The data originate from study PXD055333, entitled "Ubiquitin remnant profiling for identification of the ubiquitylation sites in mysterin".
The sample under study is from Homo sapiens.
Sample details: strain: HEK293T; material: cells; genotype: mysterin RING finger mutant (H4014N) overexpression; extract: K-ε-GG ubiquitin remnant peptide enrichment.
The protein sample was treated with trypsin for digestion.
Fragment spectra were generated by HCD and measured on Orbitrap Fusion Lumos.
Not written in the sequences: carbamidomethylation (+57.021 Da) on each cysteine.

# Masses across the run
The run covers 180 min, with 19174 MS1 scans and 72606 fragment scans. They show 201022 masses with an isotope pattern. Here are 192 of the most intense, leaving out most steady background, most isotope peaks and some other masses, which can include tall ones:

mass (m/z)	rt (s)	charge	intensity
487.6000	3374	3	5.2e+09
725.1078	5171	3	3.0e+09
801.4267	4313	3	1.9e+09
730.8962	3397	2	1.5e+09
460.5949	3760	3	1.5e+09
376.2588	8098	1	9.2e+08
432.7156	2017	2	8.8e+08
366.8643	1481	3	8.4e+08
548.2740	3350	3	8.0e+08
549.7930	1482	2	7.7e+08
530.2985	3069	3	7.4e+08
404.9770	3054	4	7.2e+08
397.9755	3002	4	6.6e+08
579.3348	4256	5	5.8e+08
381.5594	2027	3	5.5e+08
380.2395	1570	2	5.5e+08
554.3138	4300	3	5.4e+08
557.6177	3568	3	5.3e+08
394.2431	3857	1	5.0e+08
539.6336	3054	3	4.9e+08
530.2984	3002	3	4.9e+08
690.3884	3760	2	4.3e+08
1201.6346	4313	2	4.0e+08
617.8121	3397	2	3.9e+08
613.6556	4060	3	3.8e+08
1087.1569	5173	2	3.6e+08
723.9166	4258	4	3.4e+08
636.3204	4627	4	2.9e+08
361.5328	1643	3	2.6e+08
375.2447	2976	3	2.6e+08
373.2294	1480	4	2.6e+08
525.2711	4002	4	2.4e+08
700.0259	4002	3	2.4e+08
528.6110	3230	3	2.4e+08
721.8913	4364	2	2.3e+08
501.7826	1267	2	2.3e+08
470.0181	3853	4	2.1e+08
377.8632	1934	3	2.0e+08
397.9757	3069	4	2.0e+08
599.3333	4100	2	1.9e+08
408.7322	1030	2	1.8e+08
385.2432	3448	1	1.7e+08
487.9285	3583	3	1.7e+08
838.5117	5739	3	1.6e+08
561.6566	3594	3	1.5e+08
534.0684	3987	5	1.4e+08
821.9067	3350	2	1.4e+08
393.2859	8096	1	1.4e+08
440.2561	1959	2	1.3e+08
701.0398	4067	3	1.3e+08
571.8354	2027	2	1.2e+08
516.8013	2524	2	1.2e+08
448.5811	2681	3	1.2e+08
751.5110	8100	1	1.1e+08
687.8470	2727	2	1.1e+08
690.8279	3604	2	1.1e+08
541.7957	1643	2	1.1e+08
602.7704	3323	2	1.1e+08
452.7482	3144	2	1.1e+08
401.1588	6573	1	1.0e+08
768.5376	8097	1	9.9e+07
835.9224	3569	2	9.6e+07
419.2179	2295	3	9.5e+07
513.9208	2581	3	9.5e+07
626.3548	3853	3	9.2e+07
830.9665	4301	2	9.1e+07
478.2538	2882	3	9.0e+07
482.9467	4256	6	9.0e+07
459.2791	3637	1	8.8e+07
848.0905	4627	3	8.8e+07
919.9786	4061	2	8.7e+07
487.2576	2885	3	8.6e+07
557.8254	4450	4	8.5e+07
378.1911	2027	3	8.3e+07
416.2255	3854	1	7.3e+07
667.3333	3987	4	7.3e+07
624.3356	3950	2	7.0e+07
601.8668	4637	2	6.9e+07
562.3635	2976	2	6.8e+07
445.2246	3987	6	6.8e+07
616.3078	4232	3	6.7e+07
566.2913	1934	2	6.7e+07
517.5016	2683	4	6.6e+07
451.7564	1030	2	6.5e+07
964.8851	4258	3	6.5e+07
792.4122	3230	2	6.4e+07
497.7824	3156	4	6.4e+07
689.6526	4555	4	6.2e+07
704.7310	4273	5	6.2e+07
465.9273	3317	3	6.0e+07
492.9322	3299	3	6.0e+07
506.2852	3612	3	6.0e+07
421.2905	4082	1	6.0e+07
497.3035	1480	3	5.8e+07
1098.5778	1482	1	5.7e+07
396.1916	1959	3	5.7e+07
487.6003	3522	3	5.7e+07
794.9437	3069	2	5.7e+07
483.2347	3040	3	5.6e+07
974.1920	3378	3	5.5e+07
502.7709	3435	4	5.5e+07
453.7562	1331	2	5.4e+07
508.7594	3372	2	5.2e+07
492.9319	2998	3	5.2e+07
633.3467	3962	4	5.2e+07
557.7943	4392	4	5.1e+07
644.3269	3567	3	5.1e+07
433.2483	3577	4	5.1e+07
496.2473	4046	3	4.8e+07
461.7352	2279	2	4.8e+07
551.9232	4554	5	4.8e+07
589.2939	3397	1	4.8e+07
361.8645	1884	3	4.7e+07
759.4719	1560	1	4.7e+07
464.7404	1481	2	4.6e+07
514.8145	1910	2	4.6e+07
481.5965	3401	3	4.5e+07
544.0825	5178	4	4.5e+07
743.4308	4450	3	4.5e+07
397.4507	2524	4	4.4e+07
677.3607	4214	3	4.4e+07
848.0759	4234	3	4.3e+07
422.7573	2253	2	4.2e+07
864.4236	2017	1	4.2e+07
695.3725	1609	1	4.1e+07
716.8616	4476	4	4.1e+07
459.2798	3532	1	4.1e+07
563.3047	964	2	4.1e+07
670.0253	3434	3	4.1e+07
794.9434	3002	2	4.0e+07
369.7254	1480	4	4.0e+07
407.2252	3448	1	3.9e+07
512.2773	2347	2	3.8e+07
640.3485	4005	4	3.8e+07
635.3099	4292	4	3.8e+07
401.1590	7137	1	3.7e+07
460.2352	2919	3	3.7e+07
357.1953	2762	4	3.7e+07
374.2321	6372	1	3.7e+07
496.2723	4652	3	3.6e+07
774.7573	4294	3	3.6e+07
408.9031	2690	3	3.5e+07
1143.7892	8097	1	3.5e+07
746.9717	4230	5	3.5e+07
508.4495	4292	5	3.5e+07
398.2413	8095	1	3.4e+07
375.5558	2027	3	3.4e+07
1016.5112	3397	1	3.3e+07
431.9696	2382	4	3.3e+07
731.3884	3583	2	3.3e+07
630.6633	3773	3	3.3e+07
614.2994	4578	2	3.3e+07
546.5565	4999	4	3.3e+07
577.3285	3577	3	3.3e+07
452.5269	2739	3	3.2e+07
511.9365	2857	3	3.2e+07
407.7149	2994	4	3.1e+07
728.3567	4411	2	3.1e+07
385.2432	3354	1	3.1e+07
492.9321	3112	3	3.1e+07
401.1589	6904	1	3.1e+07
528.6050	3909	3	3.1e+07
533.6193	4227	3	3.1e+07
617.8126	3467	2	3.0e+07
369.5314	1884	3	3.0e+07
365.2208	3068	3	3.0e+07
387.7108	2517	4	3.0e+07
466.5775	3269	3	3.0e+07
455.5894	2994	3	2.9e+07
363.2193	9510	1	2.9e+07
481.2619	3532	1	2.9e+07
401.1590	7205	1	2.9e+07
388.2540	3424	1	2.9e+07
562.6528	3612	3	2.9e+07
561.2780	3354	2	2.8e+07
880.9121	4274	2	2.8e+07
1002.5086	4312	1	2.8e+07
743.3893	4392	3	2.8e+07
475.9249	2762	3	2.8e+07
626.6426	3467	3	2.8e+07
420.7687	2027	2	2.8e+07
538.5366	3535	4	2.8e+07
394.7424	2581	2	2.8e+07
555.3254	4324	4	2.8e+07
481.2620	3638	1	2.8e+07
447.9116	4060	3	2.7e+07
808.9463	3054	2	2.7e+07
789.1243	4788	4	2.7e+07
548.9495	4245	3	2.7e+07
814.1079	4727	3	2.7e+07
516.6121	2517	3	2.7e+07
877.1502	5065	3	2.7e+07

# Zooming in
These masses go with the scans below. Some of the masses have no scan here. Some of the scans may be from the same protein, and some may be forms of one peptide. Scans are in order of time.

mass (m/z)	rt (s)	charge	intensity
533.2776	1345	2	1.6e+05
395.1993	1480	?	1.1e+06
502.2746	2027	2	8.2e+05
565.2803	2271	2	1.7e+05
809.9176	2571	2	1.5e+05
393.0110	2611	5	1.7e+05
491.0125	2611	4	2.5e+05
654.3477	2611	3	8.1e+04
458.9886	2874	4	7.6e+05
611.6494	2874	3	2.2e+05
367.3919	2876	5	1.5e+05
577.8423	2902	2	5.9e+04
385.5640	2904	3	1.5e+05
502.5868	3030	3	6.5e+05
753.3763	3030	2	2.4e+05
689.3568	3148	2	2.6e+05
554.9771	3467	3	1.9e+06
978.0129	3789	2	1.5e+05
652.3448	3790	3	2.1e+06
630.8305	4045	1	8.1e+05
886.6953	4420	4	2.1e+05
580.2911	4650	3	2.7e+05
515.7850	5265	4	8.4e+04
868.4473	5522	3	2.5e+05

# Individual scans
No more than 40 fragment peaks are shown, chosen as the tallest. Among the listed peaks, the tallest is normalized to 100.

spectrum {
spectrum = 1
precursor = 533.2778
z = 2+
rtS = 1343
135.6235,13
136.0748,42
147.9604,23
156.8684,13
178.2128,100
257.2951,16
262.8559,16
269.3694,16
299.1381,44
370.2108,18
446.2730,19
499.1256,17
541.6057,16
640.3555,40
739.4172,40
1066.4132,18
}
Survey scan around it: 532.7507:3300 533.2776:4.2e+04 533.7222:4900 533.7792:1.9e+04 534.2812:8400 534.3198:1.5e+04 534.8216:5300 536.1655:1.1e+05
Peptide matches:
* YYVGHKGK[GG] (45%)
* YYVGHK[GG]GK (40%)
Peak identities (first sequence):
446.2730	y3+
640.3555	y5+
739.4172	y6+
370.2108	y6++
299.1381	a2+
136.0748	imm Y

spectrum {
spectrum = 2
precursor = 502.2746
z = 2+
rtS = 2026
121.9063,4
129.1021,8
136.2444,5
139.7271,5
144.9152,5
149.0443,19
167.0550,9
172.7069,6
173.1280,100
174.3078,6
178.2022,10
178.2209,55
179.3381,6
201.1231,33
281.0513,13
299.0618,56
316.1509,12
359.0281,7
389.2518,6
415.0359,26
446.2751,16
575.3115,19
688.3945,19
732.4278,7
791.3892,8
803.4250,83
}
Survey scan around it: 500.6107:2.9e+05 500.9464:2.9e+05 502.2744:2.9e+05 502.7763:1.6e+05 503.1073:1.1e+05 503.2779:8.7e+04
Peptide matches:
* TVDIEGK[GG]K (98%)
Peak identities:
389.2518	y2+
446.2751	y3+
575.3115	y4+
688.3945	y5+
803.4250	y6+
201.1231	b2+
316.1509	b3+
129.1021	y1-H2O+
173.1280	a2+

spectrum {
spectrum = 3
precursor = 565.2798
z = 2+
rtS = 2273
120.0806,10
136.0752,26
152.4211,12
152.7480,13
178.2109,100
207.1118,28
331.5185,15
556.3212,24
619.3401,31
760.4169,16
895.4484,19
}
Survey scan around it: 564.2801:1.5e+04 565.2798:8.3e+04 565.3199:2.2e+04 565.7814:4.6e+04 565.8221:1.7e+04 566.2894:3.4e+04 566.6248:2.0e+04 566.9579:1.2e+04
Peptide matches:
* AYFETEK[GG]K (75%)
* AYFETEKK[GG] (10%)
Peak identities (first sequence):
619.3401	y4+
895.4484	y6+
207.1118	a2+
120.0806	imm F
136.0752	imm Y

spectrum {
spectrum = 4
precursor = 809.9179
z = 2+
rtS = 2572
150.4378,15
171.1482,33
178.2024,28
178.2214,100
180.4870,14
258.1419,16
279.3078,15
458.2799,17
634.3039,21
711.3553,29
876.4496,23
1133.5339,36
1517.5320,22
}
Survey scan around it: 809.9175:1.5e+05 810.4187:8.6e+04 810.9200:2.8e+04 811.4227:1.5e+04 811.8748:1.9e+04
Peptide matches:
* VVSSIEQK[GG]TEGAEK (60%)
Peak identities:
634.3039	y6+
876.4496	y7+
1133.5339	y9+
258.1419	y2-H2O+
171.1482	a2+

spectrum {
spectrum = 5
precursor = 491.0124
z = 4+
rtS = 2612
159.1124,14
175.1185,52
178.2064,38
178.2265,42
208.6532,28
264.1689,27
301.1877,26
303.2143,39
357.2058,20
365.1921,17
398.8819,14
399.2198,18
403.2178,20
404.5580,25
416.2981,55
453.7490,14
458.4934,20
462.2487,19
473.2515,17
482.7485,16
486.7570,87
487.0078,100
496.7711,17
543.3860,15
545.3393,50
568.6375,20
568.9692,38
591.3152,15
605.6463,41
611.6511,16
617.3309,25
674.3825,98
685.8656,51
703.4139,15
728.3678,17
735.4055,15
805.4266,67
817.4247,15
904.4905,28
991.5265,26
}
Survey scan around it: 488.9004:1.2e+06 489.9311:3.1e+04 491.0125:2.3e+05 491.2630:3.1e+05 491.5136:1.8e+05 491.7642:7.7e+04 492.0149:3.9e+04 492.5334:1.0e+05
Peptide matches:
* KEAYVHK[GG]SVMEELKR (99%)
Peak identities:
175.1185	y1+
303.2143	y2+
416.2981	y3+
208.6532	y3++
545.3393	y4+
674.3825	y5+
805.4266	y6+
403.2178	y6++
904.4905	y7+
991.5265	y8+
617.3309	y9++
685.8656	y10++
735.4055	y11++
568.6375	y13+++
611.6511	y14+++
591.3152	b5+
728.3678	b6+
264.1689	y4-H2O++
301.1877	a3+
486.7570	prec-NH3++++
487.0078	prec-NH3++++ isotope
568.9692	y13+++ isotope

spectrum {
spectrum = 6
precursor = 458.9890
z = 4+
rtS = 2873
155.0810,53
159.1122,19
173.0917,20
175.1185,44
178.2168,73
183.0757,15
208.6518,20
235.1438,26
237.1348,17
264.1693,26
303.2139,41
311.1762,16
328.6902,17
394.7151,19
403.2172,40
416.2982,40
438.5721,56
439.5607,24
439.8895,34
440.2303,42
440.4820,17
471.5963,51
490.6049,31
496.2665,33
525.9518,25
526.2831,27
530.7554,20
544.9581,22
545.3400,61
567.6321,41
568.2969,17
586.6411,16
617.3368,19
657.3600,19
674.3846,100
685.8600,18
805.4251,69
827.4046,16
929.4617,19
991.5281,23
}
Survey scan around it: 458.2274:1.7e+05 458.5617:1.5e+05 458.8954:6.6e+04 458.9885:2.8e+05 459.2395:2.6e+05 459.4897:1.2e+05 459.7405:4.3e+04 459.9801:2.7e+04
Against scan 5, the neutral mass is about 128.09 Da lighter. The peaks in common include scan 5's y3++, y4+, y5+, y6+, y6++, y8+, y9++ and y10++.
Peptide matches:
* EAYVHK[GG]SVMEELKR (99%)
Peak identities:
175.1185	y1+
303.2139	y2+
416.2982	y3+
208.6518	y3++
545.3400	y4+
674.3846	y5+
805.4251	y6+
403.2172	y6++
991.5281	y8+
496.2665	y8++
617.3368	y9++
685.8600	y10++
490.6049	y11+++
544.9581	y12+++
929.4617	b7+
264.1693	y4-H2O++
657.3600	y5-NH3+
328.6902	y5-H2O++
183.0757	b2-H2O+
173.0917	a2+
237.1348	int. VH

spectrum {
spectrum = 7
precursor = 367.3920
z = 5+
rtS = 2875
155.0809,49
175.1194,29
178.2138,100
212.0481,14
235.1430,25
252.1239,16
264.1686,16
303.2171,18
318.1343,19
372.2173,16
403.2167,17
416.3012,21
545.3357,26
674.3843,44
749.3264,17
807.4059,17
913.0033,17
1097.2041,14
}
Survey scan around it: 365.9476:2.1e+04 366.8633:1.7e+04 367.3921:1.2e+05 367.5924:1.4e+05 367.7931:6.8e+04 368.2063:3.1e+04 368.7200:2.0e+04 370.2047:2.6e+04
The same neutral mass as scan 6, at another charge and at about the same time. Recurring here: scan 6's y1+, y2+, y3+, y4+, y5+ and y6++.
Peptide matches:
* EAYVHK[GG]SVMEELKR (90%)
Peak identities:
175.1194	y1+
303.2171	y2+
416.3012	y3+
545.3357	y4+
674.3843	y5+
403.2167	y6++
264.1686	y4-H2O++

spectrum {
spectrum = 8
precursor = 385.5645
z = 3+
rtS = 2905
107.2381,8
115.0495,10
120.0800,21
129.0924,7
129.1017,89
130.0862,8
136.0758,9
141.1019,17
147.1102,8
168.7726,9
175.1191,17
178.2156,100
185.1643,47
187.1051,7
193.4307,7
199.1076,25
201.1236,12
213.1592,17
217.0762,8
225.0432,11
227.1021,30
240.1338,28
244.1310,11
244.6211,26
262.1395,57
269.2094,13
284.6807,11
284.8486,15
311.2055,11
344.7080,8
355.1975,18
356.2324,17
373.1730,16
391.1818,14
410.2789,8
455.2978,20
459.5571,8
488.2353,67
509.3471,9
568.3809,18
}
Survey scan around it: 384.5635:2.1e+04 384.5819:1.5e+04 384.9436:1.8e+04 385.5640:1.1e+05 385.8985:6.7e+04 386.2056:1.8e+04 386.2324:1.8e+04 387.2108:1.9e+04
Peptide matches:
* VLK[GG]LVPEKD (99%)
Peak identities:
262.1395	y2+
391.1818	y3+
488.2353	y4+
244.6211	y4++
213.1592	b2+
455.2978	b3+
568.3809	b4+
244.1310	y2-H2O+
373.1730	y3-H2O+
185.1643	a2+
355.1975	int. PEK

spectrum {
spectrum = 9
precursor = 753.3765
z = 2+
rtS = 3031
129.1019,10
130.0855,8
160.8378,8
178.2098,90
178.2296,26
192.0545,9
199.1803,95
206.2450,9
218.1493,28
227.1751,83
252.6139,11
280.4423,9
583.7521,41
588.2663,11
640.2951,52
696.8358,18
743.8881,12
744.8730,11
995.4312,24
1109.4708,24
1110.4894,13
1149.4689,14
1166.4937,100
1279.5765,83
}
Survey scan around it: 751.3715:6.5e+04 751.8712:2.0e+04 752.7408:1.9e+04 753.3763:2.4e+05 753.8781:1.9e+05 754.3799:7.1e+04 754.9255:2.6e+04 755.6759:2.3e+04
Peptide matches:
* LLLGNK[GG]CDMEAK (99%)
Peak identities:
218.1493	y2+
995.4312	y7+
1109.4708	y8+
1166.4937	y9+
583.7521	y9++
1279.5765	y10+
640.2951	y10++
696.8358	y11++
227.1751	b2+
129.1019	y1-H2O+
130.0855	y1-NH3+
1149.4689	y9-NH3+
199.1803	a2+
744.8730	prec-NH3++

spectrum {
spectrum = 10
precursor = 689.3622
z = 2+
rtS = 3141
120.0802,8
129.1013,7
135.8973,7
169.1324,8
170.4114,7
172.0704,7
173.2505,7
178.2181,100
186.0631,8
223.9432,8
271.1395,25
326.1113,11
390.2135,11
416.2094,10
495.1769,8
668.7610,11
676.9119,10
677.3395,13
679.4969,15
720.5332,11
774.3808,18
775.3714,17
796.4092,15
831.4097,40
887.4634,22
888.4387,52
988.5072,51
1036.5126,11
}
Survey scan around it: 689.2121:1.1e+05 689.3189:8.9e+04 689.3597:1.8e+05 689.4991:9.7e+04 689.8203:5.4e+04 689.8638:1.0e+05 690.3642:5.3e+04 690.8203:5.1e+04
Peptide matches:
* FK[GG]TITTAYYR (90%)
Peak identities:
774.3808	y6+
887.4634	y7+
988.5072	y8+
390.2135	b2+
120.0802	imm F

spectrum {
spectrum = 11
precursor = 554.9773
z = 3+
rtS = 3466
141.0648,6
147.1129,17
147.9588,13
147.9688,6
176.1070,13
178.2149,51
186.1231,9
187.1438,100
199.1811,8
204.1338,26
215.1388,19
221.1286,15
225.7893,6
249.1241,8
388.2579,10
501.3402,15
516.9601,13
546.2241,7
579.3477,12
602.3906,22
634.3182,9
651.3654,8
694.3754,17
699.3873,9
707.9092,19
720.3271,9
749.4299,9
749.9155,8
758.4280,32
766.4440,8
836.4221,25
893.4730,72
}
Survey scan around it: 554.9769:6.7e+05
Peptide matches:
* FTLRDEGK[GG]TIAIGK (99%)
Peak identities:
147.1129	y1+
204.1338	y2+
388.2579	y4+
501.3402	y5+
602.3906	y6+
651.3654	y11++
707.9092	y12++
758.4280	y13++
249.1241	b2+
186.1231	y2-H2O+
699.3873	y12-NH3++
749.4299	y13-H2O++
749.9155	b13-H2O++
221.1286	a2+

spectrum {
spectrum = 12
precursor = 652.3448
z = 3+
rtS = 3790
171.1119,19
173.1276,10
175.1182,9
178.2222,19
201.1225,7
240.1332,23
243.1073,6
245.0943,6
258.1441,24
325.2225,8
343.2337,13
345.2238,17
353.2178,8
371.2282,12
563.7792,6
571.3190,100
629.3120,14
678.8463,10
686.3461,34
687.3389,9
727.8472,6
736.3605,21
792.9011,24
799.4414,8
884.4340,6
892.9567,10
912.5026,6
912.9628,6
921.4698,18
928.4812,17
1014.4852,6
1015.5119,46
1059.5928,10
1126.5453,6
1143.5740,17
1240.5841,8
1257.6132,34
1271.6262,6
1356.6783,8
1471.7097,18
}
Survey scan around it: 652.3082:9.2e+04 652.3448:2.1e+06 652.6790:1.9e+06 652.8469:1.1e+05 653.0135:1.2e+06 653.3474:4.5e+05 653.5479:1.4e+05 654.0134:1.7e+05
Peptide matches:
* IGSLIDVNQSK[GG]DPEGLR (99%)
Peak identities:
175.1182	y1+
345.2238	y3+
571.3190	y5+
686.3461	y6+
928.4812	y7+
1015.5119	y8+
1143.5740	y9+
1257.6132	y10+
629.3120	y10++
1356.6783	y11+
678.8463	y11++
1471.7097	y12+
736.3605	y12++
792.9011	y13++
892.9567	y15++
921.4698	y16++
171.1119	b2+
258.1441	b3+
371.2282	b4+
1126.5453	y9-NH3+
563.7792	y9-NH3++
1240.5841	y10-NH3+
727.8472	y12-NH3++
912.9628	y16-NH3++
240.1332	b3-H2O+
353.2178	b4-H2O+
343.2337	a4+
173.1276	int. SL-CO
201.1225	int. SL
243.1073	int. NQ

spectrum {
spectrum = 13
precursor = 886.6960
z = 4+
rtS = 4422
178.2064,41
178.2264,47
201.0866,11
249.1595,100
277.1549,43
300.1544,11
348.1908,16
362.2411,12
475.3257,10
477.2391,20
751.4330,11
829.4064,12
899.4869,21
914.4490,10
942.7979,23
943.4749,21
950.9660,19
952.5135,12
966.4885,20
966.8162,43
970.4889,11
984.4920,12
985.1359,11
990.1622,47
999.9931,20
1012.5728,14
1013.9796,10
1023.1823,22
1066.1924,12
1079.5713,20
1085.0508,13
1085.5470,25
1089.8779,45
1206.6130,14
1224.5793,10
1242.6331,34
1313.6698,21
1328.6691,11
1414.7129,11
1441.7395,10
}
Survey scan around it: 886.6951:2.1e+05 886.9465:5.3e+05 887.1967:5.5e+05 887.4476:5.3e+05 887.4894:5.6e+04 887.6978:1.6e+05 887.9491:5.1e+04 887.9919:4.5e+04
Peptide matches:
* YLAEVAAGDDK[GG]KGIVDQSQQAYQEAFEISKK (55%)
* YLAEVAAGDDKK[GG]GIVDQSQQAYQEAFEISKK (40%)
Peak identities (first sequence):
362.2411	y3+
475.3257	y4+
751.4330	y6+
1079.5713	y9+
1242.6331	y10+
1313.6698	y11+
1441.7395	y12+
999.9931	y17++
1085.0508	y19++
942.7979	y24+++
966.4885	y25+++
990.1622	y26+++
1023.1823	y27+++
1066.1924	y28+++
1089.8779	y29+++
277.1549	b2+
348.1908	b3+
477.2391	b4+
1414.7129	b13-H2O+
1224.5793	b22-NH3++
249.1595	a2+
201.0866	int. AE
300.1544	int. AEV
966.8162	y25+++ isotope
1085.5470	y19++ isotope

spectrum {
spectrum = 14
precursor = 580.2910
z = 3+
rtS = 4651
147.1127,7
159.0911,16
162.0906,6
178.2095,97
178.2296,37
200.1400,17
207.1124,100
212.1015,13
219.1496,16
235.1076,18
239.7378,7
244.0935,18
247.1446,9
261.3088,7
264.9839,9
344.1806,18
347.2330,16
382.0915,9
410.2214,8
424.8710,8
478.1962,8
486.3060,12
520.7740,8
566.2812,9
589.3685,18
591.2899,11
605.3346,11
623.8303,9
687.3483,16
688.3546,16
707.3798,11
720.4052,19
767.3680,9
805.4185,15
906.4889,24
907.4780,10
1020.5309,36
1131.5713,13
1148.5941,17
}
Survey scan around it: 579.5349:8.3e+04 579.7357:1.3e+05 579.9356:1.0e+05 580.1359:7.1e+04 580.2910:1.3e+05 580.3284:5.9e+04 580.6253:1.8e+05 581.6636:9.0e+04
Peptide matches:
* SFENIQNWMK[GG]SIK (99%)
Peak identities:
147.1127	y1+
347.2330	y3+
589.3685	y4+
720.4052	y5+
906.4889	y6+
1020.5309	y7+
1148.5941	y8+
688.3546	y10++
235.1076	b2+
478.1962	b4+
1131.5713	y8-NH3+
566.2812	y8-NH3++
207.1124	a2+
244.0935	int. EN
159.0911	imm W

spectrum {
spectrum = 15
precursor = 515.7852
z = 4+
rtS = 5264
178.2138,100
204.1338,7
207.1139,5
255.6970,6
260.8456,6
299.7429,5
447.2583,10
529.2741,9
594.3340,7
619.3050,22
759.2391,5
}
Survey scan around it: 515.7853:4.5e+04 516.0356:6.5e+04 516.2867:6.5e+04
Peptide matches:
* AYDHLFK[GG]LLLIGDSGVGK (60%)
Peak identities:
204.1338	y2+
447.2583	y5+
619.3050	y7+
207.1139	a2+

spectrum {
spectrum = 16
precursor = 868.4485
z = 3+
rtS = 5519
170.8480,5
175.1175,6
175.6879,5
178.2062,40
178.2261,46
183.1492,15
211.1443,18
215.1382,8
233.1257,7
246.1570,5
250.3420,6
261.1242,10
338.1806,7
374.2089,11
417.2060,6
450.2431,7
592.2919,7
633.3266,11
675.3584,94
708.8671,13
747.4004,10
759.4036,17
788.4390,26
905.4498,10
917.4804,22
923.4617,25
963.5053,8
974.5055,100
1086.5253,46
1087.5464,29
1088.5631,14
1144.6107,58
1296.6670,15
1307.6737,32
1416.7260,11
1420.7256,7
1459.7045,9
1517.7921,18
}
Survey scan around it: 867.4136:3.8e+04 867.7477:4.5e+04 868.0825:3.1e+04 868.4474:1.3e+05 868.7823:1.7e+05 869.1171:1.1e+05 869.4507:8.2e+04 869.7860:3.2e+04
Peptide matches:
* YGK[GG]SPYLYPLYGLGELPQGFAR (99%)
Peak identities:
175.1175	y1+
246.1570	y2+
450.2431	y4+
675.3584	y6+
338.1806	y6++
788.4390	y7+
917.4804	y8+
974.5055	y9+
1144.6107	y11+
1307.6737	y12+
1517.7921	y14+
759.4036	y14++
923.4617	b7+
1086.5253	b8+
592.2919	b9++
1296.6670	b10+
1459.7045	b11+
905.4498	b7-H2O+
183.1492	int. PL-CO
211.1443	int. PL
261.1242	int. PY
374.2089	int. PYL

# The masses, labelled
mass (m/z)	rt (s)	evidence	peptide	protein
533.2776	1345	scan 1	YYVGHKGK[GG] (site uncertain)	MAGOHB (or a close relative)
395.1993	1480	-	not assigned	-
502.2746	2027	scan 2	TVDIEGK[GG]K	RAB13
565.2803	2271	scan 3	AYFETEK[GG]K (site uncertain)	GSPT1
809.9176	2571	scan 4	VVSSIEQK[GG]TEGAEK (uncertain)	YWHAZ, if the peptide is right
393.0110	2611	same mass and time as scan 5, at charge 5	KEAYVHK[GG]SVMEELKR	MAGOHB (or a close relative)
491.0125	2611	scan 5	KEAYVHK[GG]SVMEELKR	MAGOHB (or a close relative)
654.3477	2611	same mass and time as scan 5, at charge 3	KEAYVHK[GG]SVMEELKR	MAGOHB (or a close relative)
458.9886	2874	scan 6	EAYVHK[GG]SVMEELKR	MAGOHB (or a close relative)
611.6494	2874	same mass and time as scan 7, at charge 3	EAYVHK[GG]SVMEELKR	MAGOHB (or a close relative)
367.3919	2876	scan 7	EAYVHK[GG]SVMEELKR	MAGOHB (or a close relative)
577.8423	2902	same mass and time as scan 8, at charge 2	VLK[GG]LVPEKD	GSPT1 (or a close relative)
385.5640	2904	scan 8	VLK[GG]LVPEKD	GSPT1 (or a close relative)
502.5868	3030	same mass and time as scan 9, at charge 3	LLLGNK[GG]CDMEAK	RAB13
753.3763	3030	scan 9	LLLGNK[GG]CDMEAK	RAB13
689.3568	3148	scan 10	FK[GG]TITTAYYR	RAB13
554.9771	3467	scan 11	FTLRDEGK[GG]TIAIGK	GSPT1 (or a close relative)
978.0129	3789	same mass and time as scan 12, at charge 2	IGSLIDVNQSK[GG]DPEGLR	MAGOHB (or a close relative)
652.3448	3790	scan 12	IGSLIDVNQSK[GG]DPEGLR	MAGOHB (or a close relative)
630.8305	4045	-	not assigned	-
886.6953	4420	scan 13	YLAEVAAGDDK[GG]KGIVDQSQQAYQEAFEISKK (site uncertain)	YWHAZ
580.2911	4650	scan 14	SFENIQNWMK[GG]SIK	RAB13
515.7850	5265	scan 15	AYDHLFK[GG]LLLIGDSGVGK (uncertain)	RAB13, if the peptide is right
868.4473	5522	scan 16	YGK[GG]SPYLYPLYGLGELPQGFAR	GDI2 (or a close relative)

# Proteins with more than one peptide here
- Scans 1, 5, 6, 7 and 12: 4 peptides of Protein mago nashi homolog 2 (MAGOHB, Q96A72). These scans cover residues 11-18, 50-64 and 106-122 of its 148 residues. Each could also come from a close relative.
- Scans 2, 9, 10 and 14: 4 peptides of Ras-related protein Rab-13 (RAB13, P51153). These scans cover residues 49-56, 70-79, 95-107 and 117-128 of its 203 residues. Scan 15 may belong here too.
- Scans 3, 8 and 11: 3 peptides of Eukaryotic peptide chain release factor GTP-binding subunit ERF3A (GSPT1, P15170). These scans cover residues 145-152 and 477-499 of its 499 residues. 2 of the peptides could also come from a close relative.